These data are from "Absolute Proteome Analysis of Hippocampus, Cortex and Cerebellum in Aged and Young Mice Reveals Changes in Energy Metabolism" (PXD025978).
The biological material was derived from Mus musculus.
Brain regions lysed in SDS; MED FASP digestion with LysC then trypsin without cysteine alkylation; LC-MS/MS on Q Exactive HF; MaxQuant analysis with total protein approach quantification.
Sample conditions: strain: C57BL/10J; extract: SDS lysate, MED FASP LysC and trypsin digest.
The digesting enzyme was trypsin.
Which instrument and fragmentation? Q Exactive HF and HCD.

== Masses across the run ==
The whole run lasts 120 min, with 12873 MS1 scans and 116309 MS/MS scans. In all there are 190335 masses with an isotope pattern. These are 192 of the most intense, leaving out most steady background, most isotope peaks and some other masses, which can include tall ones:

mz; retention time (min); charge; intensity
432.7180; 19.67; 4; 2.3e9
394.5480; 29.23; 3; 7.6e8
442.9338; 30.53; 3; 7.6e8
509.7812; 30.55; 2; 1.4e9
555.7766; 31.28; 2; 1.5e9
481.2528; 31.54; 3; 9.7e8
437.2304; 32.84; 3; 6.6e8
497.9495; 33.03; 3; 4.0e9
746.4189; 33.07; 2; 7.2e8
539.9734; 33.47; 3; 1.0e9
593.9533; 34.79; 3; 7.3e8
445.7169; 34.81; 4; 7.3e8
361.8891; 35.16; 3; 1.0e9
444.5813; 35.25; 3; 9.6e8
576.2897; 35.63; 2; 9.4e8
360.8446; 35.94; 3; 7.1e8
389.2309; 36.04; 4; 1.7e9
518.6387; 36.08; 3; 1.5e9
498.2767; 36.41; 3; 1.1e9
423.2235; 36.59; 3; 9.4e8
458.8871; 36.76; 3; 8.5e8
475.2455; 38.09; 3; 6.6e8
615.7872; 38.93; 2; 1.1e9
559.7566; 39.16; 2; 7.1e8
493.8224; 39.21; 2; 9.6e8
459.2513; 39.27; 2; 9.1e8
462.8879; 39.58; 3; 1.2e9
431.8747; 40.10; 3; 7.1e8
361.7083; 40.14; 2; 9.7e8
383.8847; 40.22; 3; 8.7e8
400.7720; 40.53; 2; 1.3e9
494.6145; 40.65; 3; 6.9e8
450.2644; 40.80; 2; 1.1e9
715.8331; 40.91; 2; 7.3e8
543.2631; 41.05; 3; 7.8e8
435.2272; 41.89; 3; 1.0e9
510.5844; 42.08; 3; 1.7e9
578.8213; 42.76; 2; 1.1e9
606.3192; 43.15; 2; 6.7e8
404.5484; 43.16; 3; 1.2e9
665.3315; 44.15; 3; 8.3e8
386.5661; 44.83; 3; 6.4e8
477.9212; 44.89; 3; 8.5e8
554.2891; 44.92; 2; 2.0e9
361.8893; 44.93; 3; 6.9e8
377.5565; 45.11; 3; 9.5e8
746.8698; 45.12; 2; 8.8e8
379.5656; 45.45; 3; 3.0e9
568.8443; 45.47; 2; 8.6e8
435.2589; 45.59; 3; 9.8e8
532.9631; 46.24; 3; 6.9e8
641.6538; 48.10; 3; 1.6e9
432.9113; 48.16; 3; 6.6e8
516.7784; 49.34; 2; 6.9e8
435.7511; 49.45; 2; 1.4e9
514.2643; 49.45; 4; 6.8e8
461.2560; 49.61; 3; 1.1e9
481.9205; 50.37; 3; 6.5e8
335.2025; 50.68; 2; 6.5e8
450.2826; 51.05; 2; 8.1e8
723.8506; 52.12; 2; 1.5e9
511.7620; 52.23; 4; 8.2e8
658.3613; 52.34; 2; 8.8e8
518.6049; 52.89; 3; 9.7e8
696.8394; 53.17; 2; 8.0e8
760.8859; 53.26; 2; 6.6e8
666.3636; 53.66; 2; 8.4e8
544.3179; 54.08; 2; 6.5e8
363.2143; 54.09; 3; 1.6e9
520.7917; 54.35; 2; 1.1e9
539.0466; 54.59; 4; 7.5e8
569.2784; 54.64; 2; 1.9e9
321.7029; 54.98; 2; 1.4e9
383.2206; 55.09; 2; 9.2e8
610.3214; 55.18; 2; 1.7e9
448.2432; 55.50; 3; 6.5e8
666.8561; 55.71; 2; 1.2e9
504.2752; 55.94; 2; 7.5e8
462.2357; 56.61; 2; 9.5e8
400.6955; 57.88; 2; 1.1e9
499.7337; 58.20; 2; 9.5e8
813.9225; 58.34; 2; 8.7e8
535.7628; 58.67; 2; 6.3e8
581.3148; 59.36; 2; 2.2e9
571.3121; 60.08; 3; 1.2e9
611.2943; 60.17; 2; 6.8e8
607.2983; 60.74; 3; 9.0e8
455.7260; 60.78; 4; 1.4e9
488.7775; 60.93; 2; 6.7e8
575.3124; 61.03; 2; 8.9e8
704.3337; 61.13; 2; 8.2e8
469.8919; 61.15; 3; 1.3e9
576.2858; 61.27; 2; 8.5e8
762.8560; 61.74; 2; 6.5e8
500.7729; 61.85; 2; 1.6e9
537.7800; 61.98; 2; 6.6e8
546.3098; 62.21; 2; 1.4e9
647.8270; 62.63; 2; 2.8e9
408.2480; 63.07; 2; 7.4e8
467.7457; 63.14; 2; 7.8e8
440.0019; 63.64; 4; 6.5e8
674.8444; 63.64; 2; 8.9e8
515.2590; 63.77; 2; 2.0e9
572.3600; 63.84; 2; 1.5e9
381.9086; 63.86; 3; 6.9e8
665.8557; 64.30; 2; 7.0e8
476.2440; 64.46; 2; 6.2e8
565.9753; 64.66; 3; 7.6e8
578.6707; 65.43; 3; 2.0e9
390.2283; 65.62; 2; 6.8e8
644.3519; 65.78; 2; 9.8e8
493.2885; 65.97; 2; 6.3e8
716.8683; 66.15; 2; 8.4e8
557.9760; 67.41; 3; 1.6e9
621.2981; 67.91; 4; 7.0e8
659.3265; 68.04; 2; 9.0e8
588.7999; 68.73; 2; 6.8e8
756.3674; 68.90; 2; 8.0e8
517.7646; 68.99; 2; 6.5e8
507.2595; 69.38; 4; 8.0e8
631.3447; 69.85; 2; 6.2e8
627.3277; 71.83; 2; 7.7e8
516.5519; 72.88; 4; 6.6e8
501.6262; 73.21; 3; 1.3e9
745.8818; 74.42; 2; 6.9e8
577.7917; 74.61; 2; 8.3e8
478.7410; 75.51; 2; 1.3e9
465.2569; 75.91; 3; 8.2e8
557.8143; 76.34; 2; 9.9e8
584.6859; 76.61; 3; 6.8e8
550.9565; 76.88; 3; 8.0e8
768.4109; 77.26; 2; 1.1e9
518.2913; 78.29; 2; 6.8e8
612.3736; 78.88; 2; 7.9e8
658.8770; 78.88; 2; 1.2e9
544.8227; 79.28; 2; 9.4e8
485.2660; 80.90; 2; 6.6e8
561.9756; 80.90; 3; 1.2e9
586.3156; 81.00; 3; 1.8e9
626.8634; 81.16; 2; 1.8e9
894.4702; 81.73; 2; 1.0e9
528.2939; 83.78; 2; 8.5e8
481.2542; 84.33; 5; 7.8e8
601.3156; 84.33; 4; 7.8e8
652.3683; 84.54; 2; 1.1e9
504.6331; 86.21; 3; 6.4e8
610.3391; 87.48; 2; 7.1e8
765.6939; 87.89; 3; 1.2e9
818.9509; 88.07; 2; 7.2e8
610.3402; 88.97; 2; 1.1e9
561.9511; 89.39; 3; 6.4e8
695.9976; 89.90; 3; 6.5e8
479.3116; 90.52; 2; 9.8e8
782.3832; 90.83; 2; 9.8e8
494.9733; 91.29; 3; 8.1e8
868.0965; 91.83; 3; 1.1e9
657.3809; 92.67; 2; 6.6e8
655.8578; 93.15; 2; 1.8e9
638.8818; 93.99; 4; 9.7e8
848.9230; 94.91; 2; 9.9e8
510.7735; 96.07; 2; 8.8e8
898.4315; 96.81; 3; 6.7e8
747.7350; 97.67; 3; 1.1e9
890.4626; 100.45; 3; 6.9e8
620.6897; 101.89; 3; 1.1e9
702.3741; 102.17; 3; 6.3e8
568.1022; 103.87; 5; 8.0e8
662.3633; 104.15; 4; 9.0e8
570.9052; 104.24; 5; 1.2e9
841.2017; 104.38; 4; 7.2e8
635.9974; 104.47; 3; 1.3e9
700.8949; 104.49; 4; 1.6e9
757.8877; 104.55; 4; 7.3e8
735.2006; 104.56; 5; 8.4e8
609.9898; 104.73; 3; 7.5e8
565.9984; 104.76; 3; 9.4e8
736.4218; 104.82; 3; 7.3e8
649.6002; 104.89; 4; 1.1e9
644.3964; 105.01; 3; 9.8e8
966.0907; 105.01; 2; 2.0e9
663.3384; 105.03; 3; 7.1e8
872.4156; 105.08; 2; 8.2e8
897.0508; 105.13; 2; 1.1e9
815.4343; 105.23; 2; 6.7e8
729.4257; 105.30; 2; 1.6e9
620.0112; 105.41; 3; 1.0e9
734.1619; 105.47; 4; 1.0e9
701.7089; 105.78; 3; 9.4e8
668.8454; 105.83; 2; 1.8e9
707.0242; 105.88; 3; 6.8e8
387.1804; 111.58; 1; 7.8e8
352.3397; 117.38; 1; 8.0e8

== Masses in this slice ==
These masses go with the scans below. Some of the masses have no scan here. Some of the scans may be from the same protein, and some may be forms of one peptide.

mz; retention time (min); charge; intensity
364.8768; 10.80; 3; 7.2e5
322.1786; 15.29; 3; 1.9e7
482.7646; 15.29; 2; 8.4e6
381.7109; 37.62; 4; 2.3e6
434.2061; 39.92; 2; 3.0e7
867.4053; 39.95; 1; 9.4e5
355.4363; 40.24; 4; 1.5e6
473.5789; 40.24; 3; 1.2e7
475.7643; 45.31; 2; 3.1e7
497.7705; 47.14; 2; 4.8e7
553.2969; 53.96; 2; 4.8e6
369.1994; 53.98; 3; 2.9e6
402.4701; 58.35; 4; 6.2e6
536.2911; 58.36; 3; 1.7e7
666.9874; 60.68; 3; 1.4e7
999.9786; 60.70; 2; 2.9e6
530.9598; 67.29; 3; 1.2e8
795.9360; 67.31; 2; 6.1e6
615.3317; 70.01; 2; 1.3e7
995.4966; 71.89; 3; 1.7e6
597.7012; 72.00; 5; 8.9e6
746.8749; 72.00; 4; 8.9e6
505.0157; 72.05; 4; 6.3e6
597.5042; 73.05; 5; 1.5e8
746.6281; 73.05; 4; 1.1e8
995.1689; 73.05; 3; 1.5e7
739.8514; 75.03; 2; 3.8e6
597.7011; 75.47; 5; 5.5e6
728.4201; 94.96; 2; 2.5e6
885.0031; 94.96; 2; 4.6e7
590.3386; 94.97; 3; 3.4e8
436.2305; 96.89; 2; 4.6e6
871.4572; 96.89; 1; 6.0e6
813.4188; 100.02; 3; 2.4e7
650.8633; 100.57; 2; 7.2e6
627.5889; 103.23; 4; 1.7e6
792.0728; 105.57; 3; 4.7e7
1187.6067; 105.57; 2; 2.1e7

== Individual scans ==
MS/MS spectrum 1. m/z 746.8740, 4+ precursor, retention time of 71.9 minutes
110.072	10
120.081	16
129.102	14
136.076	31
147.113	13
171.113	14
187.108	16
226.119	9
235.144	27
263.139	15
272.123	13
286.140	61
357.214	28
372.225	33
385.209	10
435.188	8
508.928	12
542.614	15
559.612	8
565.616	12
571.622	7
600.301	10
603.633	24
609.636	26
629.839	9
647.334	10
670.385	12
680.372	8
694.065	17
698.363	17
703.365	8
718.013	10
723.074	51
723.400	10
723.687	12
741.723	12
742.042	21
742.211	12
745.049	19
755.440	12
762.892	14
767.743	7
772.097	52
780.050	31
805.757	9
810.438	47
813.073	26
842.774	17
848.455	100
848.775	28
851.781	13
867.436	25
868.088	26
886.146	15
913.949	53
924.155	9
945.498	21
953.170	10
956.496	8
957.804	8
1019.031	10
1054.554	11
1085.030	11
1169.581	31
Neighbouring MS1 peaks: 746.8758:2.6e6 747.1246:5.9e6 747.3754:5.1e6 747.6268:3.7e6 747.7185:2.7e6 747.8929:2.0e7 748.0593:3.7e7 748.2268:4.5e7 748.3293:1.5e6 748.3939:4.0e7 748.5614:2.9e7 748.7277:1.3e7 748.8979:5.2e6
Fragment matches: 147.113 [y1] | 372.225 [y3] | 755.440 [y7] | 945.498 [y18^2+] | 1019.031 [y19^2+] | 1054.554 [y20^2+] | 703.365 [y20^3+] | 1169.581 [y22^2+] | 780.050 [y22^3+] | 813.073 [y23^3+] | 867.436 [y24^3+] | 957.804 [y27^3+] | 171.113 [b2] | 286.140 [b3] | 385.209 [b4] | 647.334 [b6] | 129.102 [y1-H2O] | 357.214 [a4] | 272.123 [int. GDV] | 435.188 [int. GDVY] | 110.072 [imm. H] | 120.081 [imm. F] | 136.076 [imm. Y]
Rank 1: LGDVYVN(deam)DAFGTAHRAHSSMVGVNLPQK
Confidence: strong, 85%
Competing matches: something unlisted [very weak, 15%]

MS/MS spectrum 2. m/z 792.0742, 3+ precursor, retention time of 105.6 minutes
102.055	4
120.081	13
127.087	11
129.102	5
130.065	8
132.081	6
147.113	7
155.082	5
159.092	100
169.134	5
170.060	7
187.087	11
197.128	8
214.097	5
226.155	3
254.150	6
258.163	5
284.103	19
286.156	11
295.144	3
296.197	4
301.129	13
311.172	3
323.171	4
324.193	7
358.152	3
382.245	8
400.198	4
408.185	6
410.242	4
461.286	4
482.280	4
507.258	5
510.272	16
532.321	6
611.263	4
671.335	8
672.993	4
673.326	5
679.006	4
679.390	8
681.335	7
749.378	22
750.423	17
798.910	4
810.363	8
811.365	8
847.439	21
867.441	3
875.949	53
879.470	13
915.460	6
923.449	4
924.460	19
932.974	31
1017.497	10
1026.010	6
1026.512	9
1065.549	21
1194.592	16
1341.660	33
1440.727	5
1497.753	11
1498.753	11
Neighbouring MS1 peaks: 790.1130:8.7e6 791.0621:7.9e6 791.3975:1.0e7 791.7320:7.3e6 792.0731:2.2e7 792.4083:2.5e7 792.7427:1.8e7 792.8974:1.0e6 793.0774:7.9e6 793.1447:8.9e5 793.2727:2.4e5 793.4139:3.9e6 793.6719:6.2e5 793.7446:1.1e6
Fragment matches: 147.113 [y1] | 461.286 [y4] | 532.321 [y5] | 679.390 [y6] | 750.423 [y7] | 879.470 [y8] | 1065.549 [y9] | 1194.592 [y10] | 1341.660 [y11] | 671.335 [y11^2+] | 1440.727 [y12] | 1497.753 [y13] | 749.378 [y13^2+] | 798.910 [y14^2+] | 847.439 [y15^2+] | 875.949 [y16^2+] | 932.974 [y17^2+] | 1026.010 [y18^2+] | 324.193 [b3] | 510.272 [b4] | 681.335 [b6] | 129.102 [y1-H2O] | 867.441 [y16-NH3^2+] | 924.460 [y17-NH3^2+] | 1017.497 [y18-NH3^2+] | 1026.512 [b18-H2O^2+] | 197.128 [a2] | 296.197 [a3] | 482.280 [a4] | 127.087 [int. GP-CO] | 155.082 [int. GP] | 254.150 [int. GPV] | 258.163 [int. VW-CO] | 286.156 [int. VW] | 301.129 [int. WN] | 311.172 [int. GPVG] | 358.152 [int. WNG] | 400.198 [int. VWN] | 102.055 [imm. E] | 120.081 [imm. F] | 159.092 [imm. W] | 1498.753 [y13 iso1]
Rank 1: (pyro)-QIVWNGPVGVFEWEAFARGTK
Confidence: very strong, 99%

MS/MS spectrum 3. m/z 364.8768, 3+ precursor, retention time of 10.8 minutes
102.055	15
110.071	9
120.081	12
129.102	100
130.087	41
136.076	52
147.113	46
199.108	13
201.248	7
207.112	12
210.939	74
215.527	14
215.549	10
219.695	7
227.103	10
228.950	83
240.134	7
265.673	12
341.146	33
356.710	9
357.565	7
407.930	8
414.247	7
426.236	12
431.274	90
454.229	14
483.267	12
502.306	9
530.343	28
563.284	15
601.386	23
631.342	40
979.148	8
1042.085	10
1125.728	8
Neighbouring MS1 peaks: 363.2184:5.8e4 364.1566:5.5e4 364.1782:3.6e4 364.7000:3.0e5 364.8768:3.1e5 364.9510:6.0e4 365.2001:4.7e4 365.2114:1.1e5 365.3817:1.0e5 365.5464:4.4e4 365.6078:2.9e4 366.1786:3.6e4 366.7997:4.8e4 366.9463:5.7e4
Fragment matches: 147.113 [y1] | 431.274 [y4] | 530.343 [y5] | 265.673 [y5^2+] | 601.386 [y6] | 563.284 [b5] | 129.102 [y1-H2O] | 130.087 [y1-NH3] | 414.247 [y4-NH3] | 356.710 [y7-H2O^2+] | 102.055 [imm. E] | 136.076 [imm. Y]
Rank 1: KYAEAVGRAK
Confidence: strong, 90%

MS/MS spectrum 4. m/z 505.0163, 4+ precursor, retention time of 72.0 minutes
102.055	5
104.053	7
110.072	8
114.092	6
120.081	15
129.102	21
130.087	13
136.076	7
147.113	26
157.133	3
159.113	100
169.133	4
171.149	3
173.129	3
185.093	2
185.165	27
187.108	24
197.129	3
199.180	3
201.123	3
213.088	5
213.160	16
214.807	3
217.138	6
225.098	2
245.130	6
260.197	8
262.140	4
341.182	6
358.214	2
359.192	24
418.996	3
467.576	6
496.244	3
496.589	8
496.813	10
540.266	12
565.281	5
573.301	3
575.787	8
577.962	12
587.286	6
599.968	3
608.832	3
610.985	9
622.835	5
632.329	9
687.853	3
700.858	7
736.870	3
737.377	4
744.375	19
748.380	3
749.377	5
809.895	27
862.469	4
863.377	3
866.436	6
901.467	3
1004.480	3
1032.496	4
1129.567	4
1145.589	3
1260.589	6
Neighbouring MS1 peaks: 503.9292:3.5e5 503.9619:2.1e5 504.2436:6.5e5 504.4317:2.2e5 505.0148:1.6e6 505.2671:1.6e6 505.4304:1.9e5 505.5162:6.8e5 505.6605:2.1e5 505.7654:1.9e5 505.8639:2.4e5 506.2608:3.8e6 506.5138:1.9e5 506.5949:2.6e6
Fragment matches: 147.113 [y1] | 262.140 [y2] | 359.192 [y3] | 587.286 [y5] | 575.787 [y11^2+] | 632.329 [y12^2+] | 700.858 [y13^2+] | 467.576 [y13^3+] | 744.375 [y14^2+] | 496.589 [y14^3+] | 809.895 [y15^2+] | 540.266 [y15^3+] | 866.436 [y16^2+] | 577.962 [y16^3+] | 610.985 [y17^3+] | 187.108 [b2] | 129.102 [y1-H2O] | 130.087 [y1-NH3] | 341.182 [y3-H2O] | 159.113 [a2] | 169.133 [int. VP-CO] | 185.093 [int. PD-CO] | 185.165 [int. VL-CO] | 197.129 [int. VP] | 213.088 [int. PD] | 213.160 [int. VL] | 217.138 [int. LM-CO] | 225.098 [int. SH] | 245.130 [int. LM] | 104.053 [imm. M] | 110.072 [imm. H]
Rank 1: SVVLMSHLGRPD(-h2o)GVPMPDK
Confidence: moderate, 80%
Competing matches: something unlisted [very weak, 20%]

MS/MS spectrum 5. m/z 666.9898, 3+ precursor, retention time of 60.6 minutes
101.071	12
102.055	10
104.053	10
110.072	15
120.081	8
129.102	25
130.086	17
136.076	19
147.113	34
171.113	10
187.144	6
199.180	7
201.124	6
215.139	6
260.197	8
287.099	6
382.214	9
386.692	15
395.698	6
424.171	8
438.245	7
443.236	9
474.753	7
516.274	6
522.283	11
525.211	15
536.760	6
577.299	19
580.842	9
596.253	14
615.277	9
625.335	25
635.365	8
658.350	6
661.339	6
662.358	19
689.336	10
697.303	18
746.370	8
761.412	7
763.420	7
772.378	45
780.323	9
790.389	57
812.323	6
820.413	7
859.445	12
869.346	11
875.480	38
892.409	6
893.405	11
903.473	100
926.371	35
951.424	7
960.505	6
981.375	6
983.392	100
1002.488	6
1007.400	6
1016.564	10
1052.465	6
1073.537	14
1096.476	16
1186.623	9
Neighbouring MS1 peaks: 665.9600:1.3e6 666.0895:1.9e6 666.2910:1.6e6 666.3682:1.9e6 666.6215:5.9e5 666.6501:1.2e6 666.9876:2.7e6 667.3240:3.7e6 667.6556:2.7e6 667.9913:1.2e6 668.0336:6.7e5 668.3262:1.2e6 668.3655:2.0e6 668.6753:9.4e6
Fragment matches: 147.113 [y1] | 424.171 [y4] | 525.211 [y5] | 596.253 [y6] | 697.303 [y7] | 812.323 [y8] | 869.346 [y9] | 926.371 [y10] | 983.392 [y11] | 1096.476 [y12] | 689.336 [b7] | 790.389 [b8] | 395.698 [b8^2+] | 903.473 [b9] | 1016.564 [b10] | 129.102 [y1-H2O] | 130.086 [y1-NH3] | 201.124 [y2-NH3] | 772.378 [b8-H2O] | 386.692 [b8-H2O^2+] | 443.236 [b9-H2O^2+] | 875.480 [a9] | 171.113 [int. IG] | 187.144 [int. IT-CO] | 215.139 [int. IT] | 287.099 [int. GGGD]
Rank 1: ATSRGCITIIGGGDTATCCAK
Confidence: very strong, 99%

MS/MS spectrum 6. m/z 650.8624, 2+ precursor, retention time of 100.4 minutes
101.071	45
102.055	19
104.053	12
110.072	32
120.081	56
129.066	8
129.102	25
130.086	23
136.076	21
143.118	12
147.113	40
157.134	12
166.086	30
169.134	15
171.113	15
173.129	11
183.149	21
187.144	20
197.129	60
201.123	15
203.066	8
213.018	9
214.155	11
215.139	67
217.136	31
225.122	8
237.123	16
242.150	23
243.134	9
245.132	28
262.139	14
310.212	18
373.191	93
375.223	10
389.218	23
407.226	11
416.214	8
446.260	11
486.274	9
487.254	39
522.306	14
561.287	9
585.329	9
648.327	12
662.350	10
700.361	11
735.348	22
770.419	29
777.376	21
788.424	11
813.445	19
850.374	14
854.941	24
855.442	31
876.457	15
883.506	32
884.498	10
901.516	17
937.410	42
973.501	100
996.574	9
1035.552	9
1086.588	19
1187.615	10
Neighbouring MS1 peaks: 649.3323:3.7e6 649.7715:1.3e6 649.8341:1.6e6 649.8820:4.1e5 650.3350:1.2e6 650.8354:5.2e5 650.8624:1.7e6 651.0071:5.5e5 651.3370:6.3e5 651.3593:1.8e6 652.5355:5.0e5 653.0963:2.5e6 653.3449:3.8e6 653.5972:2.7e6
Fragment matches: 147.113 [y1] | 262.139 [y2] | 416.214 [y4] | 662.350 [y6] | 777.376 [y7] | 876.457 [y8] | 973.501 [y9] | 487.254 [y9^2+] | 1086.588 [y10] | 215.139 [b2] | 129.102 [y1-H2O] | 130.086 [y1-NH3] | 197.129 [b2-H2O] | 310.212 [b3-H2O] | 187.144 [a2] | 120.081 [imm. F]
Rank 1: ITLPVDFVT(-h2o)ADK
Confidence: moderate, 75%
Competing matches: ITLPVDFVTAD(-h2o)K [very weak, 10%]; something unlisted [very weak, 15%]
The fragments leave the site open.

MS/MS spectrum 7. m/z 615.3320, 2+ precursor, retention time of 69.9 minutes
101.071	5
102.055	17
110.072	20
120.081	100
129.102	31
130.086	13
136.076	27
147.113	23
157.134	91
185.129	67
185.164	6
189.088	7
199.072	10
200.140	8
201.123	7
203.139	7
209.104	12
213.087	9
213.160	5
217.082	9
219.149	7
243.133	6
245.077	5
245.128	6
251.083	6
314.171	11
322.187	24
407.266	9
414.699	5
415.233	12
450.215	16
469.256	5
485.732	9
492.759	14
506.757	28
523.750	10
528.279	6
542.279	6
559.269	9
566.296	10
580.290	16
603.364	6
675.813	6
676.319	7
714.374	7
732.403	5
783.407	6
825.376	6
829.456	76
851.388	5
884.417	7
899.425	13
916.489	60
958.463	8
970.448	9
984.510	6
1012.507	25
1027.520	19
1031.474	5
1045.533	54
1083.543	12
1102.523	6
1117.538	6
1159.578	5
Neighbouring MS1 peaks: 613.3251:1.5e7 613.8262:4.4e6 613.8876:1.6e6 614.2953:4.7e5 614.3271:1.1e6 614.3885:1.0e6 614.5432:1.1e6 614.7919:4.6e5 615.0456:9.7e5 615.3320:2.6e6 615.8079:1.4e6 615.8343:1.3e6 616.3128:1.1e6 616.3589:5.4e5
Fragment matches: 203.139 [y2] | 603.364 [y5] | 732.403 [y6] | 829.456 [y7] | 415.233 [y7^2+] | 916.489 [y8] | 1045.533 [y9] | 185.129 [b2] | 314.171 [b3] | 783.407 [b7] | 1027.520 [b9] | 157.134 [a2] | 189.088 [int. ES-CO] | 199.072 [int. ES-H2O] | 217.082 [int. ES] | 243.133 [int. LE] | 245.128 [int. PF] | 102.055 [imm. E] | 120.081 [imm. F]
Rank 1: ALESPERPFLA
Confidence: very strong, 99%

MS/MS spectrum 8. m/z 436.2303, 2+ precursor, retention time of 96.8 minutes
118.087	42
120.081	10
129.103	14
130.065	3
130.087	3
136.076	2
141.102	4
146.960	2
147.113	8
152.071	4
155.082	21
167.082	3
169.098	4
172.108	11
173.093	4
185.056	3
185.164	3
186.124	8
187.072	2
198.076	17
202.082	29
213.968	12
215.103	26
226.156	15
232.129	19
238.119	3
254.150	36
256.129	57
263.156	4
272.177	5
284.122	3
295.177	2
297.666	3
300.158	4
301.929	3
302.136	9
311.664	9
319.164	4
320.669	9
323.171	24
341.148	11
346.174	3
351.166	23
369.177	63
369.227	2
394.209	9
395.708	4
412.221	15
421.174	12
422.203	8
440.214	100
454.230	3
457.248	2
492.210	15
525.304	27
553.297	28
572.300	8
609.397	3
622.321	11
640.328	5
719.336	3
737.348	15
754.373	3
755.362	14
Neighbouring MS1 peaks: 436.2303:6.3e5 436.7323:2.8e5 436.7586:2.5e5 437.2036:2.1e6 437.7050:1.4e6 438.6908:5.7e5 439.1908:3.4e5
Fragment matches: 118.087 [y1] | 232.129 [y2] | 319.164 [y3] | 155.082 [b2] | 254.150 [b3] | 369.177 [b4] | 440.214 [b5] | 553.297 [b6] | 640.328 [b7] | 754.373 [b8] | 215.103 [y2-NH3] | 302.136 [y3-NH3] | 351.166 [b4-H2O] | 422.203 [b5-H2O] | 622.321 [b7-H2O] | 737.348 [b8-NH3] | 226.156 [a3] | 412.221 [a5] | 525.304 [a6] | 187.072 [int. DA] | 202.082 [int. SN] | 300.158 [int. DAL]
Rank 1: PGVDALSNV
Confidence: very strong, 99%

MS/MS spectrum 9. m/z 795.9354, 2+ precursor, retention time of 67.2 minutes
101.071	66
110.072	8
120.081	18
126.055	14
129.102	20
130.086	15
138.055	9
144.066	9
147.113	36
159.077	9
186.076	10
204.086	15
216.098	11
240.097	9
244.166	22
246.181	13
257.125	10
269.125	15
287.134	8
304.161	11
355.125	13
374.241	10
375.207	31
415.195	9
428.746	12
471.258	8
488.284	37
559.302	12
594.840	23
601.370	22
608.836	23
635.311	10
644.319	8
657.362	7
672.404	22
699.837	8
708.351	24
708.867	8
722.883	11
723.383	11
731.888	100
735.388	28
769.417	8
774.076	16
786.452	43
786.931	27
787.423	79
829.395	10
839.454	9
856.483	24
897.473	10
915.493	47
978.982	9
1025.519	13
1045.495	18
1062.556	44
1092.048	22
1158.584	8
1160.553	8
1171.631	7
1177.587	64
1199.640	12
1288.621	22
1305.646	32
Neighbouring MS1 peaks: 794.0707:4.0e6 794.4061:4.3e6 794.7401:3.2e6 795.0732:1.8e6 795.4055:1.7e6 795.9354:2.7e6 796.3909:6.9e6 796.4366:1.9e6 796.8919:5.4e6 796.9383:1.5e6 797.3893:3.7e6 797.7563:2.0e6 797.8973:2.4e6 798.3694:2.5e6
Fragment matches: 147.113 [y1] | 375.207 [y3] | 735.388 [y6] | 856.483 [b7] | 428.746 [b7^2+] | 559.302 [b9^2+] | 608.836 [b10^2+] | 657.362 [b11^2+] | 722.883 [b12^2+] | 129.102 [y1-H2O] | 130.086 [y1-NH3] | 839.454 [b7-NH3] | 1199.640 [b10-NH3] | 786.931 [prec-H2O^2+] | 787.423 [prec-NH3^2+] | 120.081 [imm. F] | 723.383 [b12^2+ iso1]
Rank 1: RVVMRVDFNVPMK
Confidence: strong, 90%

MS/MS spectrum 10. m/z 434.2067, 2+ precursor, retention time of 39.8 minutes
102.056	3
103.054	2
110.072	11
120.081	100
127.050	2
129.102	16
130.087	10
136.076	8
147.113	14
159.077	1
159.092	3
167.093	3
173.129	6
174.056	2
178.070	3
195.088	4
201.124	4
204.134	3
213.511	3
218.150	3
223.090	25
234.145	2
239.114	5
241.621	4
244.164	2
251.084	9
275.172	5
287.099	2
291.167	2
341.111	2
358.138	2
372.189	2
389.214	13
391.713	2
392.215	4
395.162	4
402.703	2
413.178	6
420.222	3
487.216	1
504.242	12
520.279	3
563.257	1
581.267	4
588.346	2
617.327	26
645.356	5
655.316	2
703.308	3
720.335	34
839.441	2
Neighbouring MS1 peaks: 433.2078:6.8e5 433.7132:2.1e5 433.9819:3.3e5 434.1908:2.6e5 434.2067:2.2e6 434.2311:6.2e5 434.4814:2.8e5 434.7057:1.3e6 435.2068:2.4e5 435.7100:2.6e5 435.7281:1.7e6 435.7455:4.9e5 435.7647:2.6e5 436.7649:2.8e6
Fragment matches: 147.113 [y1] | 218.150 [y2] | 275.172 [y3] | 389.214 [y4] | 504.242 [y5] | 617.327 [y6] | 720.335 [y7] | 251.084 [b2] | 129.102 [y1-H2O] | 130.087 [y1-NH3] | 201.124 [y2-NH3] | 372.189 [y4-NH3] | 487.216 [y5-NH3] | 703.308 [y7-NH3] | 223.090 [a2] | 287.099 [int. DNG] | 358.138 [int. DNGA] | 120.081 [imm. F]
Rank 1: FCLDNGAK
Confidence: very strong, 99%

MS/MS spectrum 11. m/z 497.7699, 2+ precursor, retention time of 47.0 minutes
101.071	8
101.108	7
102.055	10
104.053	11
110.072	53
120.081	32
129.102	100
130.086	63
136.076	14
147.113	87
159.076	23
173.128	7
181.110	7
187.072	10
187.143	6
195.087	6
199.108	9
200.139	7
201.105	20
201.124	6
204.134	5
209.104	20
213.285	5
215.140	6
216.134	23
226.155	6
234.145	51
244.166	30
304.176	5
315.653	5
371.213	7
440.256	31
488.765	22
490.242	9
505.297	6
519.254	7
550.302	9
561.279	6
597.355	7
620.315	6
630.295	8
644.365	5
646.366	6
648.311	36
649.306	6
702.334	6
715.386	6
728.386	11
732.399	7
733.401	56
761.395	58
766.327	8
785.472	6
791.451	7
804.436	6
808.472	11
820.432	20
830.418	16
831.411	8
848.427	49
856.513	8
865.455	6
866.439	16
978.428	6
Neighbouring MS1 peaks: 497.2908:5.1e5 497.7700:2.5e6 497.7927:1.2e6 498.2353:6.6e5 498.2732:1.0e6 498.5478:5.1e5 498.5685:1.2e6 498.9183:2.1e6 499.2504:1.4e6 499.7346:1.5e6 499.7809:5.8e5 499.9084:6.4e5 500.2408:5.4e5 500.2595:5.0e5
Fragment matches: 147.113 [y1] | 234.145 [y2] | 505.297 [y5] | 808.472 [y7] | 440.256 [y8^2+] | 187.072 [b2] | 490.242 [b4] | 561.279 [b5] | 648.311 [b6] | 761.395 [b7] | 848.427 [b8] | 129.102 [y1-H2O] | 130.086 [y1-NH3] | 216.134 [y2-H2O] | 630.295 [b6-H2O] | 315.653 [b6-H2O^2+] | 830.418 [b8-H2O] | 159.076 [a2] | 620.315 [a6] | 733.401 [a7] | 820.432 [a8] | 488.765 [prec-H2O^2+] | 173.128 [int. SL-CO] | 201.124 [int. SL] | 304.176 [int. FR] | 101.108 [imm. K] | 120.081 [imm. F]
Rank 1: DAFRASLSK
Confidence: very strong, 99%

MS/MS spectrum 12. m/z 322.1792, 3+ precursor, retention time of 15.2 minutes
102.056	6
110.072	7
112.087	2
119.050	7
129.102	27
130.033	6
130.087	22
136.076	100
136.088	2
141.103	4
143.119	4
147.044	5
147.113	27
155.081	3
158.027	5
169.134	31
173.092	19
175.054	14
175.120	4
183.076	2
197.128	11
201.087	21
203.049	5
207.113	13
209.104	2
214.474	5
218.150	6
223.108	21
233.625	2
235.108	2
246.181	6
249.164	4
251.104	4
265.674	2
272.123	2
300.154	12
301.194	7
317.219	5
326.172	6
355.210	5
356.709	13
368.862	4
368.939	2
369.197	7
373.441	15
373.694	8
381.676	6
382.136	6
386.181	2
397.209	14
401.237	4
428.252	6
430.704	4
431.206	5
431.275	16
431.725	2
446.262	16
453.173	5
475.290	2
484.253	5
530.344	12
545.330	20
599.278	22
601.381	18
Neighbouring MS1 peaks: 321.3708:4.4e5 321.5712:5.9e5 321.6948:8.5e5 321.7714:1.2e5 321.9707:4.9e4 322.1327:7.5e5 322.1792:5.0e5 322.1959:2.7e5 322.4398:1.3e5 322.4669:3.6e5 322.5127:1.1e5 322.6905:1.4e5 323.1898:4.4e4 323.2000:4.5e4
Relative to scan 3, this peptide measures about 128.09 Da lighter. Shared peaks include that scan's y1, y4, y5, y5^2+ and y6.
Fragment matches: 147.113 [y1] | 218.150 [y2] | 431.275 [y4] | 530.344 [y5] | 265.674 [y5^2+] | 601.381 [y6] | 301.194 [y6^2+] | 401.237 [y8^2+] | 235.108 [b2] | 129.102 [y1-H2O] | 130.087 [y1-NH3] | 356.709 [y7-H2O^2+] | 207.113 [a2] | 272.123 [int. AEA] | 300.154 [int. EAV] | 102.056 [imm. E] | 112.087 [imm. R-NH3] | 136.076 [imm. Y]
Rank 1: YAEAVGRAK
Confidence: very strong, 99%

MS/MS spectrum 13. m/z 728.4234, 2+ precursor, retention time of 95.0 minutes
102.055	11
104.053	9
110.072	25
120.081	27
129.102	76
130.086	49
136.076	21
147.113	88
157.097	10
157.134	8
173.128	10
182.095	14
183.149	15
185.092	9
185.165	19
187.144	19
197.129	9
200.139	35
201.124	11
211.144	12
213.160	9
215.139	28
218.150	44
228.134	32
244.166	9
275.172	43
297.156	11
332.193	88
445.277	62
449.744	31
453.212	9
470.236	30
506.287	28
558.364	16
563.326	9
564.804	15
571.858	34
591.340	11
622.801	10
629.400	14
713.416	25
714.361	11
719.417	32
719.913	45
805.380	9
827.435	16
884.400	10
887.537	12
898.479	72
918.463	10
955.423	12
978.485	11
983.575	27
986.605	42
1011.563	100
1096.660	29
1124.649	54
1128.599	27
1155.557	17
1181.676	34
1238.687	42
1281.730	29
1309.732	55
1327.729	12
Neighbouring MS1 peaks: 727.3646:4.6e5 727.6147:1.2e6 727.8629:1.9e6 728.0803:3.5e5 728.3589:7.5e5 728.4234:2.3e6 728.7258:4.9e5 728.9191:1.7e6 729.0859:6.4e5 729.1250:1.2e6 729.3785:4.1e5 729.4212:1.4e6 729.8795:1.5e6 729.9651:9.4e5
Fragment matches: 147.113 [y1] | 218.150 [y2] | 275.172 [y3] | 332.193 [y4] | 445.277 [y5] | 558.364 [y6] | 629.400 [y7] | 986.605 [y10] | 571.858 [y11^2+] | 185.092 [b2] | 470.236 [b4] | 714.361 [b6] | 827.435 [b7] | 898.479 [b8] | 449.744 [b8^2+] | 1011.563 [b9] | 506.287 [b9^2+] | 1124.649 [b10] | 1181.676 [b11] | 591.340 [b11^2+] | 1238.687 [b12] | 1309.732 [b13] | 129.102 [y1-H2O] | 130.086 [y1-NH3] | 200.139 [y2-H2O] | 201.124 [y2-NH3] | 453.212 [b4-NH3] | 157.097 [a2] | 983.575 [a9] | 1096.660 [a10] | 1281.730 [a13] | 719.417 [prec-H2O^2+] | 719.913 [prec-NH3^2+] | 228.134 [int. LGG] | 102.055 [imm. E] | 120.081 [imm. F]
Rank 1: SPERPFLAILGGAK
Confidence: very strong, 99%

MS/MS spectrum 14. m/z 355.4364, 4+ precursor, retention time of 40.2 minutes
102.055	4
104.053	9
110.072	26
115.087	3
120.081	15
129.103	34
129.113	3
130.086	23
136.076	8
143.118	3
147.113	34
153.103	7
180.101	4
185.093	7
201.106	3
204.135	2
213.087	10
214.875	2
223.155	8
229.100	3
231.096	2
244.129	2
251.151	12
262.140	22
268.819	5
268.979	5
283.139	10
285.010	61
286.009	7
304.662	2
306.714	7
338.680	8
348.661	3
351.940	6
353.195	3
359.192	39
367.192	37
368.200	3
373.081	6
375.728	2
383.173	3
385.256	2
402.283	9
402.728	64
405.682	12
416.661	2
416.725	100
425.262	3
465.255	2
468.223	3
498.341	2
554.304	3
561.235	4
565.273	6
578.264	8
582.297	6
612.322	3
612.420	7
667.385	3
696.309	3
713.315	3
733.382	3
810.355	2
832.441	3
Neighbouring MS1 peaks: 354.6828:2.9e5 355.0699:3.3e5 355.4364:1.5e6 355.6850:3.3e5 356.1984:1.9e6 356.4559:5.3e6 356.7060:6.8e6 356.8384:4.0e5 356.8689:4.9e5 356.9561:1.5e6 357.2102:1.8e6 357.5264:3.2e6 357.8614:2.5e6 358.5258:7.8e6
Fragment matches: 147.113 [y1] | 262.140 [y2] | 359.192 [y3] | 180.101 [y3^2+] | 251.151 [b2] | 338.680 [b6^2+] | 733.382 [b7] | 367.192 [b7^2+] | 832.441 [b8] | 416.725 [b8^2+] | 465.255 [b9^2+] | 129.103 [y1-H2O] | 130.086 [y1-NH3] | 244.129 [y2-H2O] | 223.155 [a2] | 185.093 [int. PD-CO] | 201.106 [int. PM-CO] | 213.087 [int. PD] | 229.100 [int. PM] | 104.053 [imm. M] | 110.072 [imm. H] | 129.113 [imm. R]
Rank 1: HLGRPDGVPMPDK
Confidence: very strong, 99%

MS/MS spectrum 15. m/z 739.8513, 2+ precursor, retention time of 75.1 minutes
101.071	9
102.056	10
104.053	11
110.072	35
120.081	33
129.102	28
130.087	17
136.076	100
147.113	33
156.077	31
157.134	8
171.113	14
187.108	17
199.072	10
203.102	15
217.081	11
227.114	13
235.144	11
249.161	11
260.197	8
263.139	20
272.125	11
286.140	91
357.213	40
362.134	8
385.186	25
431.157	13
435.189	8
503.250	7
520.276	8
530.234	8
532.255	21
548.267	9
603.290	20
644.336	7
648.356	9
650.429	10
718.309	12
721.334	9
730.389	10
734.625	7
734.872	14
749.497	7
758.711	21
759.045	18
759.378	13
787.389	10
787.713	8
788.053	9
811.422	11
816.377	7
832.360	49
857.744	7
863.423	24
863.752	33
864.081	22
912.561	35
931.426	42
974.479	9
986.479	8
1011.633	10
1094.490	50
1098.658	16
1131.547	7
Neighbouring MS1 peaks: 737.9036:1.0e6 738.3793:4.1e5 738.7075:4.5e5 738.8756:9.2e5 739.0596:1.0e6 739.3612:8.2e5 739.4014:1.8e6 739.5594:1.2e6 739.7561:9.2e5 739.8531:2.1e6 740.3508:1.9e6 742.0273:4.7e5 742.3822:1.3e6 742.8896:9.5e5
Fragment matches: 156.077 [y1] | 227.114 [y2] | 385.186 [y4] | 532.255 [y5] | 603.290 [y6] | 718.309 [y7] | 832.360 [y8] | 931.426 [y9] | 1094.490 [y10] | 171.113 [b2] | 286.140 [b3] | 548.267 [b5] | 520.276 [a5] | 235.144 [int. VY-CO] | 263.139 [int. VY] | 272.125 [int. GDV] | 435.189 [int. GDVY] | 110.072 [imm. H] | 120.081 [imm. F] | 136.076 [imm. Y]
Rank 1: LGDVYVNDAFGTAH
Confidence: very strong, 99%

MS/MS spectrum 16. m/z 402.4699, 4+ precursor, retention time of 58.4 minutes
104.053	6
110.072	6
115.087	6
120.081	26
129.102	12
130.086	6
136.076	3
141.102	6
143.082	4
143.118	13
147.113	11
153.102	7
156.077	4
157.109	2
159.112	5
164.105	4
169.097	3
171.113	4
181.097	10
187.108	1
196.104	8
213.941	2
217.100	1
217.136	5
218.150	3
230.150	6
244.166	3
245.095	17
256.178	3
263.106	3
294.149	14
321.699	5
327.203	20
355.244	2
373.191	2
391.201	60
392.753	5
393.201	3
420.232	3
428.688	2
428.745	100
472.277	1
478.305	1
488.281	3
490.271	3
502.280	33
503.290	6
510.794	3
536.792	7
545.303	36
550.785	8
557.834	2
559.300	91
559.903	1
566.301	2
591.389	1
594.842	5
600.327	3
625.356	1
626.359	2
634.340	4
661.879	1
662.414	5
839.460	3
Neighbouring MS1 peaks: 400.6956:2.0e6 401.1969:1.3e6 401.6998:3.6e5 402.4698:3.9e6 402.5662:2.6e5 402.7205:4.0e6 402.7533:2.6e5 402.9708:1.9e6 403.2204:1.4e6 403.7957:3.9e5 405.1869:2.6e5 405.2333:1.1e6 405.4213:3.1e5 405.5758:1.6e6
Against scan 9, this peptide measures about 15.99 Da heavier. Shared peaks include that scan's b7^2+, b9^2+ and y1. Shifted by that mass: that scan's y3 to 391.201.
Fragment matches: 147.113 [y1] | 294.149 [y2] | 391.201 [y3] | 196.104 [y3^2+] | 490.271 [y4] | 256.178 [b2] | 355.244 [b3] | 321.699 [b5^2+] | 428.745 [b7^2+] | 502.280 [b8^2+] | 559.300 [b9^2+] | 129.102 [y1-H2O] | 130.086 [y1-NH3] | 230.150 [y2-CH4SO] | 327.203 [y3-CH4SO] | 373.191 [y3-H2O] | 164.105 [y3-CH4SO^2+] | 120.081 [b2-NH3^2+] | 625.356 [b5-NH3] | 839.460 [b7-NH3] | 420.232 [b7-NH3^2+] | 550.785 [b9-NH3^2+] | 600.327 [b10-NH3^2+] | 217.100 [int. PM(ox)-CO] | 245.095 [int. PM(ox)] | 104.053 [imm. M]
Rank 1: RVVMRVDFNVPM(ox)K
Confidence: very strong, 99%

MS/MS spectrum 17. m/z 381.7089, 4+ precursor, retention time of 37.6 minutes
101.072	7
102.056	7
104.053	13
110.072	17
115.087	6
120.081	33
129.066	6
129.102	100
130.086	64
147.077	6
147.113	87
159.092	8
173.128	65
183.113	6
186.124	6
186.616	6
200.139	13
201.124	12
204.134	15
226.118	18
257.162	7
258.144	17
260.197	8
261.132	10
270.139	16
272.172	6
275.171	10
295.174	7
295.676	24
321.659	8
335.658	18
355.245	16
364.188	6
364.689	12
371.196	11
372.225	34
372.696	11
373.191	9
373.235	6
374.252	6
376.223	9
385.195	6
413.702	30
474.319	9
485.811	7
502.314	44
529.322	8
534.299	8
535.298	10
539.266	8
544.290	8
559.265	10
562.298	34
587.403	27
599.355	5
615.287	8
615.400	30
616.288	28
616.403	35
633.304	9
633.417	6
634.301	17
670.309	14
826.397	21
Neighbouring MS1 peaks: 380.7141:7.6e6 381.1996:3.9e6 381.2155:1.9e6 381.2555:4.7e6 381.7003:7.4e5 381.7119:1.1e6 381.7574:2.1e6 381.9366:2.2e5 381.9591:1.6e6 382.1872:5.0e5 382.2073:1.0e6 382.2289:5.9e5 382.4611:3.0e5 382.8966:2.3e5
Fragment matches: 147.113 [y1] | 275.171 [y2] | 372.225 [y3] | 186.616 [y3^2+] | 599.355 [y5] | 539.266 [b5] | 270.139 [b5^2+] | 670.309 [b6] | 335.658 [b6^2+] | 385.195 [b7^2+] | 826.397 [b8] | 413.702 [b8^2+] | 129.102 [y1-H2O] | 130.086 [y1-NH3] | 257.162 [y2-H2O] | 258.144 [y2-NH3] | 261.132 [b5-H2O^2+] | 101.072 [imm. Q] | 104.053 [imm. M] | 110.072 [imm. H]
Rank 1: RAHSSMVGVNLPQK
Confidence: very strong, 99%

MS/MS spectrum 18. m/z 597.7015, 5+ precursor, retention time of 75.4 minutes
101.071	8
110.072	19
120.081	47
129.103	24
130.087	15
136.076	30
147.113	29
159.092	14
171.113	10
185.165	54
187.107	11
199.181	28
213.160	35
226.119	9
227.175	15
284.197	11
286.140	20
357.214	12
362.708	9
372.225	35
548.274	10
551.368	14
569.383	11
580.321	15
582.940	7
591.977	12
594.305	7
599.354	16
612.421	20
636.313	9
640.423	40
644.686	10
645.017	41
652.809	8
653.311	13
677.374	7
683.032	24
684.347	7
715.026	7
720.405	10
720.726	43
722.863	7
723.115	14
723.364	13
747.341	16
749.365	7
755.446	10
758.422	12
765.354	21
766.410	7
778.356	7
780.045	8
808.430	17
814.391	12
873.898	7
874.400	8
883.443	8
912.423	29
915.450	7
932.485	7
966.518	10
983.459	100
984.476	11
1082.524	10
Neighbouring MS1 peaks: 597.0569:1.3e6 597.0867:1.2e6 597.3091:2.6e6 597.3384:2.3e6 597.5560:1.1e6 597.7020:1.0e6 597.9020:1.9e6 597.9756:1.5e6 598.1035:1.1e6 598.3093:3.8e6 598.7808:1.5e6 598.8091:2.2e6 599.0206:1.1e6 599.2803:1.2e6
Fragment matches: 147.113 [y1] | 372.225 [y3] | 599.354 [y5] | 755.446 [y7] | 580.321 [y11^2+] | 684.347 [y13^2+] | 780.045 [y22^3+] | 171.113 [b2] | 286.140 [b3] | 548.274 [b5] | 129.103 [y1-H2O] | 130.087 [y1-NH3] | 594.305 [prec-NH3^5+] | 101.071 [imm. Q] | 110.072 [imm. H] | 120.081 [imm. F] | 136.076 [imm. Y]
Rank 1: LGDVYVN(deam)DAFGTAHRAHSSMVGVNLPQK
Confidence: very weak, 35%
Competing matches: something unlisted [moderate, 65%]

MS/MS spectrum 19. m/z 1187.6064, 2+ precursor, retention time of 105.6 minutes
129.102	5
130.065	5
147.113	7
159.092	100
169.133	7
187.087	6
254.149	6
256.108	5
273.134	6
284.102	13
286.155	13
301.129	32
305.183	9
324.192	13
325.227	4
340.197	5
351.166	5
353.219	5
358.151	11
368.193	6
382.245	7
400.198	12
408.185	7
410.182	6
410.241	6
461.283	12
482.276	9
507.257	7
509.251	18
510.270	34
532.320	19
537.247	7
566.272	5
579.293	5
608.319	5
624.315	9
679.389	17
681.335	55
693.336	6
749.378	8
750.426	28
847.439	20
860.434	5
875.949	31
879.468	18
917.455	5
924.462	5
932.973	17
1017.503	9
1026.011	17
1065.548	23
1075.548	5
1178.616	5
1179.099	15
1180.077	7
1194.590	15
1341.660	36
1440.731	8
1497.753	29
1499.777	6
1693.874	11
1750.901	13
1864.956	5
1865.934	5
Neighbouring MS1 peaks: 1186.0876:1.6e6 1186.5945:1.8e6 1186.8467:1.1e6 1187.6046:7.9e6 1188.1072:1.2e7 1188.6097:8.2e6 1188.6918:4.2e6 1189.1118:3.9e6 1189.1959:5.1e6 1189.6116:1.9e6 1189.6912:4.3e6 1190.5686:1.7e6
The same neutral mass as scan 2, at another charge and at about the same time. The peaks in common include that scan's y11, y12, y13, y13^2+, y15^2+, y16^2+, y17^2+ and y18^2+.
Fragment matches: 147.113 [y1] | 305.183 [y3] | 461.283 [y4] | 532.320 [y5] | 679.389 [y6] | 750.426 [y7] | 879.468 [y8] | 1065.548 [y9] | 1194.590 [y10] | 1341.660 [y11] | 1440.731 [y12] | 1497.753 [y13] | 749.378 [y13^2+] | 1693.874 [y15] | 847.439 [y15^2+] | 1750.901 [y16] | 875.949 [y16^2+] | 932.973 [y17^2+] | 1026.011 [y18^2+] | 1075.548 [y19^2+] | 324.192 [b3] | 510.270 [b4] | 624.315 [b5] | 681.335 [b6] | 129.102 [y1-H2O] | 924.462 [y17-NH3^2+] | 1017.503 [y18-NH3^2+] | 860.434 [b8-NH3] | 917.455 [b9-NH3] | 482.276 [a4] | 1179.099 [prec-NH3^2+] | 254.149 [int. GPV] | 273.134 [int. WN-CO] | 286.155 [int. VW] | 301.129 [int. WN] | 353.219 [int. PVGV] | 358.151 [int. WNG] | 368.193 [int. NGPV] | 400.198 [int. VWN] | 159.092 [imm. W]
Rank 1: (pyro)-QIVWNGPVGVFEWEAFARGTK
Confidence: very strong, 99%

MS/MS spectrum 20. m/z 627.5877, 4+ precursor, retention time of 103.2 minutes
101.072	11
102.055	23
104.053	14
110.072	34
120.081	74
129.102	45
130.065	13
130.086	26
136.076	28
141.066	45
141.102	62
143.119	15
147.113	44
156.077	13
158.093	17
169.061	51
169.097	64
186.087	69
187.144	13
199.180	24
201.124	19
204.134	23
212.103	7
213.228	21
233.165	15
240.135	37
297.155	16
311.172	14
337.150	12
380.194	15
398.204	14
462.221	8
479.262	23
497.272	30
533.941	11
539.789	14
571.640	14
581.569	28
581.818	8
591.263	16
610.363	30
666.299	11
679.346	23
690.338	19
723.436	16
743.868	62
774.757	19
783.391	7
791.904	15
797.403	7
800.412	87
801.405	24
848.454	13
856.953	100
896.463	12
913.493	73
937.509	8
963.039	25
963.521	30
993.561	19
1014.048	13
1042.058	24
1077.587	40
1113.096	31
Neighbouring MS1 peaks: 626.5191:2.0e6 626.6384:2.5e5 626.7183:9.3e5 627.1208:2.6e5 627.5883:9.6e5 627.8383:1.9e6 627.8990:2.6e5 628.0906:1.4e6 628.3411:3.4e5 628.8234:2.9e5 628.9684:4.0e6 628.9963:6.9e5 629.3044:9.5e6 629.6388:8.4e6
Fragment matches: 147.113 [y1] | 204.134 [y2] | 462.221 [y4] | 591.263 [y5] | 690.338 [y6] | 679.346 [y11^2+] | 743.868 [y12^2+] | 800.412 [y13^2+] | 533.941 [y13^3+] | 856.953 [y14^2+] | 571.640 [y14^3+] | 913.493 [y15^2+] | 963.039 [y16^2+] | 1042.058 [y18^2+] | 1077.587 [y19^2+] | 1113.096 [y20^2+] | 774.757 [y21^3+] | 186.087 [b2] | 129.102 [y1-H2O] | 130.086 [y1-NH3] | 791.904 [y13-NH3^2+] | 169.061 [b2-NH3] | 337.150 [b4-NH3] | 158.093 [a2] | 141.102 [int. PA-CO] | 169.097 [int. PA] | 201.124 [int. TV] | 212.103 [int. NP] | 240.135 [int. PAA] | 297.155 [int. PAAG] | 398.204 [int. PAAGT] | 497.272 [int. PAAGTV] | 102.055 [imm. E] | 110.072 [imm. H] | 120.081 [imm. F]
Rank 1: ANPAAGTVILLENLRFHVEEEGK
Confidence: very strong, 99%

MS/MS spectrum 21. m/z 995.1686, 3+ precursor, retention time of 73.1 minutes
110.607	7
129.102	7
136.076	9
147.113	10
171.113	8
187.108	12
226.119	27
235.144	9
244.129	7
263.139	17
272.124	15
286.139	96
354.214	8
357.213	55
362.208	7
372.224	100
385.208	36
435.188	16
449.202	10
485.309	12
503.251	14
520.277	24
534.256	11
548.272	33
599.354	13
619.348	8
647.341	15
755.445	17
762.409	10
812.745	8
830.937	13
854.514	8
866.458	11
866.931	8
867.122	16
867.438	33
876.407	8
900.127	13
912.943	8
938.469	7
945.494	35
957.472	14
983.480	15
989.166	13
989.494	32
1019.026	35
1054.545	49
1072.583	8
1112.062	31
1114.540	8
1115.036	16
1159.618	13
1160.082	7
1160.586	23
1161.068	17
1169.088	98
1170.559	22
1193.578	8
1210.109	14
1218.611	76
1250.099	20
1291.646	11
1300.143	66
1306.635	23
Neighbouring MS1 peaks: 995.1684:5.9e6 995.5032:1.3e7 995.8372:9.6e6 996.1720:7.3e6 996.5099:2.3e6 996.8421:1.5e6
Compared with scan 1, this peptide measures about 0.98 Da lighter. The peaks in common include scan 1's b4, b6, y1, y3, y7, y18^2+, y19^2+ and y20^2+. Shifted by that mass, divided by the ion's charge: that scan's y22^2+ to 1169.088, y27^3+ to 957.472.
Fragment matches: 147.113 [y1] | 372.224 [y3] | 485.309 [y4] | 599.354 [y5] | 755.445 [y7] | 854.514 [y8] | 1072.583 [y10] | 1159.618 [y11] | 762.409 [y14^2+] | 830.937 [y15^2+] | 866.458 [y16^2+] | 945.494 [y18^2+] | 1019.026 [y19^2+] | 1054.545 [y20^2+] | 1112.062 [y21^2+] | 1169.088 [y22^2+] | 1218.611 [y23^2+] | 1300.143 [y24^2+] | 900.127 [y25^3+] | 938.469 [y26^3+] | 957.472 [y27^3+] | 171.113 [b2] | 286.139 [b3] | 385.208 [b4] | 548.272 [b5] | 647.341 [b6] | 876.407 [b8] | 912.943 [b17^2+] | 1115.036 [b21^2+] | 1250.099 [b24^2+] | 1306.635 [b25^2+] | 129.102 [y1-H2O] | 354.214 [y3-H2O] | 1160.082 [y22-H2O^2+] | 1210.109 [y23-NH3^2+] | 1291.646 [y24-NH3^2+] | 357.213 [a4] | 520.277 [a5] | 619.348 [a6] | 989.166 [prec-H2O^3+] | 989.494 [prec-NH3^3+] | 226.119 [int. PQ] | 235.144 [int. VY-CO] | 263.139 [int. VY] | 272.124 [int. GDV] | 362.208 [int. VYV] | 435.188 [int. GDVY] | 136.076 [imm. Y]
Rank 1: LGDVYVNDAFGTAHRAHSSMVGVNLPQK
Confidence: very strong, 99%

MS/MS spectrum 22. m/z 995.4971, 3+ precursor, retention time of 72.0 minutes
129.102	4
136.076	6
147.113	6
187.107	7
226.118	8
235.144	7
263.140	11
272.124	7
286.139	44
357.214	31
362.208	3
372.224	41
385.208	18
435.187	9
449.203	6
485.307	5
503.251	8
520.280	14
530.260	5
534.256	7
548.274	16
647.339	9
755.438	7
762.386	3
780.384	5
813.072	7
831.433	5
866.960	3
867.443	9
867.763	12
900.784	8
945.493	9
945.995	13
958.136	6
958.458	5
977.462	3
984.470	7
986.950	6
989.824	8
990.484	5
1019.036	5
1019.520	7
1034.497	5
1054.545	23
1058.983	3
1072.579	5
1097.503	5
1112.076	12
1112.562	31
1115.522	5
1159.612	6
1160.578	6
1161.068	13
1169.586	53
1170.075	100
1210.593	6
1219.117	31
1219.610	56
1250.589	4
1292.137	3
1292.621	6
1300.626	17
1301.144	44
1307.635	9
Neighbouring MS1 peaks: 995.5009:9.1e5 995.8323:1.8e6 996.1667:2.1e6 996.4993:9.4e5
The same neutral mass as scan 1, at another charge and at about the same time. The peaks in common include that scan's b6, y1, y3, y7, y18^2+, y19^2+, y20^2+ and y22^2+.
Fragment matches: 147.113 [y1] | 372.224 [y3] | 485.307 [y4] | 755.438 [y7] | 1072.579 [y10] | 1159.612 [y11] | 945.493 [y18^2+] | 1019.036 [y19^2+] | 1054.545 [y20^2+] | 1112.076 [y21^2+] | 1169.586 [y22^2+] | 1219.117 [y23^2+] | 1300.626 [y24^2+] | 286.139 [b3] | 385.208 [b4] | 548.274 [b5] | 647.339 [b6] | 1115.522 [b21^2+] | 1250.589 [b24^2+] | 129.102 [y1-H2O] | 1160.578 [y22-H2O^2+] | 1161.068 [y22-NH3^2+] | 1210.593 [y23-NH3^2+] | 1292.137 [y24-NH3^2+] | 530.260 [b5-H2O] | 357.214 [a4] | 520.280 [a5] | 989.824 [prec-NH3^3+] | 226.118 [int. PQ] | 235.144 [int. VY-CO] | 263.140 [int. VY] | 272.124 [int. GDV] | 362.208 [int. VYV] | 435.187 [int. GDVY] | 136.076 [imm. Y] | 945.995 [y18^2+ iso1] | 1219.610 [y23^2+ iso1]
Rank 1: LGDVYVN(deam)DAFGTAHRAHSSMVGVNLPQK
Confidence: strong, 85%
Competing matches: something unlisted [very weak, 15%]

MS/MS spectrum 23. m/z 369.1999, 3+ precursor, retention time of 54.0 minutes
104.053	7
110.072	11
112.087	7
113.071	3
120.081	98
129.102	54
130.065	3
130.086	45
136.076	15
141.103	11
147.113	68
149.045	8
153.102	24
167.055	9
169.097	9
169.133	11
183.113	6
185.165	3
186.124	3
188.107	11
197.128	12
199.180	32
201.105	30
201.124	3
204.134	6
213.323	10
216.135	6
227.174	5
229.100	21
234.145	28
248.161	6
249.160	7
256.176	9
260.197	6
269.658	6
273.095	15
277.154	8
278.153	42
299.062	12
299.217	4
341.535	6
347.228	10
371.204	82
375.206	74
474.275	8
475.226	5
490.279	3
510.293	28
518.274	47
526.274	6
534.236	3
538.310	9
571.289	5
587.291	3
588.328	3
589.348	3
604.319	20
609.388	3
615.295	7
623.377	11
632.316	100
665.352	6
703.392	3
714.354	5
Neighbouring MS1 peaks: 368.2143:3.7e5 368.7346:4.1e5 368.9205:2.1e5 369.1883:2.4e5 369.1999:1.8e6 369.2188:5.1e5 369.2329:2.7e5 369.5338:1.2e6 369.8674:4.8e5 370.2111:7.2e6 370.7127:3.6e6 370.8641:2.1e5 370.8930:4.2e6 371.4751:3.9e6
Relative to scan 9, this peptide measures about 485.28 Da lighter. Shared peaks include scan 9's y1 and y3. Shifted by that mass: scan 9's b7 to 371.204 (b3 here).
Fragment matches: 147.113 [y1] | 278.153 [y2] | 375.206 [y3] | 188.107 [y3^2+] | 474.275 [y4] | 256.176 [b2] | 371.204 [b3] | 518.274 [b4] | 632.316 [b5] | 129.102 [y1-H2O] | 130.086 [y1-NH3] | 571.289 [y5-NH3] | 120.081 [b2-NH3^2+] | 615.295 [b5-NH3] | 714.354 [b6-NH3] | 490.279 [a4] | 604.319 [a5] | 169.133 [int. VP-CO] | 197.128 [int. VP] | 201.105 [int. PM-CO] | 229.100 [int. PM] | 104.053 [imm. M] | 112.087 [imm. R-NH3]
Rank 1: RVDFNVPMK
Confidence: very strong, 99%

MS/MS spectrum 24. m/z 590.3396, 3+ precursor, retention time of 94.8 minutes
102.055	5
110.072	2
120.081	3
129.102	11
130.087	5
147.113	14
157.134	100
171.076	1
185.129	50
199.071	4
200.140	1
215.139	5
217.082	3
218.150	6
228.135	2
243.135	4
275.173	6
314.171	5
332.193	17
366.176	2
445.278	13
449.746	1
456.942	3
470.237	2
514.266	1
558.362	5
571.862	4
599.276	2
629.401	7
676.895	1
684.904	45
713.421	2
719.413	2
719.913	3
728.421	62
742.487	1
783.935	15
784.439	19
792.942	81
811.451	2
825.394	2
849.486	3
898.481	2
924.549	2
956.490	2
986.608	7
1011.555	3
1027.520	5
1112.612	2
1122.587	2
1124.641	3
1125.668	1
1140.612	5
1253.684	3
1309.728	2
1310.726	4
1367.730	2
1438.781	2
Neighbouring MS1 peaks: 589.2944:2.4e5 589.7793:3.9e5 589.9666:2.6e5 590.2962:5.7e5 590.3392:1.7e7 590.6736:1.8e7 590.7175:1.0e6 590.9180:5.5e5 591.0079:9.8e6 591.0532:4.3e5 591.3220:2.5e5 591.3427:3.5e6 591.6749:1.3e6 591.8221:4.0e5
Compared with scan 13, this peptide measures about 313.16 Da heavier. The two peak together, so the shorter may have broken off the longer in the ion source. Shared peaks include scan 13's y2, y3, y4, y5, y6, y7, y10 and y11^2+. Shifted by that mass: that scan's b6 to 1027.520 (b9 here), b7 to 1140.612 (b10 here).
Fragment matches: 147.113 [y1] | 218.150 [y2] | 275.173 [y3] | 332.193 [y4] | 445.278 [y5] | 558.362 [y6] | 629.401 [y7] | 742.487 [y8] | 986.608 [y10] | 571.862 [y11^2+] | 684.904 [y13^2+] | 728.421 [y14^2+] | 792.942 [y15^2+] | 849.486 [y16^2+] | 185.129 [b2] | 314.171 [b3] | 1027.520 [b9] | 514.266 [b9^2+] | 1140.612 [b10] | 719.413 [b13^2+] | 129.102 [y1-H2O] | 130.087 [y1-NH3] | 200.140 [y2-H2O] | 1125.668 [y11-NH3] | 719.913 [y14-NH3^2+] | 783.935 [y15-H2O^2+] | 784.439 [y15-NH3^2+] | 1122.587 [b10-H2O] | 157.134 [a2] | 1112.612 [a10] | 199.071 [int. ES-H2O] | 215.139 [int. LE-CO] | 217.082 [int. ES] | 228.135 [int. LGG] | 243.135 [int. LE] | 470.237 [int. SPER] | 102.055 [imm. E] | 120.081 [imm. F]
Rank 1: ALESPERPFLAILGGAK
Confidence: very strong, 99%

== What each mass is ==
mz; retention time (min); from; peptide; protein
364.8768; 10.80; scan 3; KYAEAVGRAK; Pgk1
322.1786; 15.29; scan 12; YAEAVGRAK; Pgk1
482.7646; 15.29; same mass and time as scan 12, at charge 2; YAEAVGRAK; Pgk1
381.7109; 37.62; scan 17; RAHSSMVGVNLPQK; Pgk1
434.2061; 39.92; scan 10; FCLDNGAK; Pgk1
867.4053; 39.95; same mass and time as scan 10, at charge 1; FCLDNGAK; Pgk1
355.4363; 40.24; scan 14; HLGRPDGVPMPDK; Pgk1
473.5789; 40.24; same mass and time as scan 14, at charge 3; HLGRPDGVPMPDK; Pgk1
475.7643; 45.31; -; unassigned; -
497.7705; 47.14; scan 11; DAFRASLSK; Pgk1
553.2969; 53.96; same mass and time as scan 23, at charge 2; RVDFNVPMK; Pgk1 (or a close relative)
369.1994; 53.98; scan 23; RVDFNVPMK; Pgk1 (or a close relative)
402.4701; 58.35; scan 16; RVVMRVDFNVPM(ox)K; Pgk1
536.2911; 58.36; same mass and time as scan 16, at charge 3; RVVMRVDFNVPM(ox)K; Pgk1
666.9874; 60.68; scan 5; ATSRGCITIIGGGDTATCCAK; Pgk1
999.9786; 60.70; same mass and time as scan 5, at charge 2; ATSRGCITIIGGGDTATCCAK; Pgk1
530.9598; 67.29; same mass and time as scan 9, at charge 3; RVVMRVDFNVPMK; Pgk1
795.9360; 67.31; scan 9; RVVMRVDFNVPMK; Pgk1
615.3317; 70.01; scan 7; ALESPERPFLA; Pgk1
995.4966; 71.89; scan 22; LGDVYVN(deam)DAFGTAHRAHSSMVGVNLPQK; Pgk1
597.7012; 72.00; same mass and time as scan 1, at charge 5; LGDVYVN(deam)DAFGTAHRAHSSMVGVNLPQK; Pgk1
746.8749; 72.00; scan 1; LGDVYVN(deam)DAFGTAHRAHSSMVGVNLPQK; Pgk1
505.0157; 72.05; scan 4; SVVLMSHLGRPD(-h2o)GVPMPDK (uncertain); Pgk1, if the peptide is right
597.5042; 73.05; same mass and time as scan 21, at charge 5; LGDVYVNDAFGTAHRAHSSMVGVNLPQK; Pgk1
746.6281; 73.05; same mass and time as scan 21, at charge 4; LGDVYVNDAFGTAHRAHSSMVGVNLPQK; Pgk1
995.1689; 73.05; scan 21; LGDVYVNDAFGTAHRAHSSMVGVNLPQK; Pgk1
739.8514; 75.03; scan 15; LGDVYVNDAFGTAH; Pgk1 (or a close relative)
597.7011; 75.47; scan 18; LGDVYVN(deam)DAFGTAHRAHSSMVGVNLPQK (only a guess); Pgk1, if the peptide is right
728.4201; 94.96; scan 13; SPERPFLAILGGAK; Pgk1
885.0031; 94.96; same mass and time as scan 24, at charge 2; ALESPERPFLAILGGAK; Pgk1
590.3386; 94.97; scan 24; ALESPERPFLAILGGAK; Pgk1
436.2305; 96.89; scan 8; PGVDALSNV; Pgk1
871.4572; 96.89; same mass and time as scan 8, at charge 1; PGVDALSNV; Pgk1
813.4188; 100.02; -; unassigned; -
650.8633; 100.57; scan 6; ITLPVDFVT(-h2o)ADK (site uncertain); Pgk1
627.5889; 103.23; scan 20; ANPAAGTVILLENLRFHVEEEGK; Pgk1
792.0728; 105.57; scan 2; (pyro)-QIVWNGPVGVFEWEAFARGTK; Pgk1
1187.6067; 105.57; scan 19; (pyro)-QIVWNGPVGVFEWEAFARGTK; Pgk1

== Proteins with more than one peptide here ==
- Scans 1, 2, 3, 5, 6, 7, 8, 9, 10, 11, 12, 13, 14, 15, 16, 17, 19, 20, 21, 22, 23 and 24: 18 peptides of Phosphoglycerate kinase 1 (Pgk1, P09411). These scans cover residues 18-30, 49-56, 63-75, 109-131, 148-184, 200-216, 280-291, 323-353, 362-382 and 409-417 of its 417 residues. 2 of the peptides could also come from a close relative. Scans 4 and 18 may belong here too.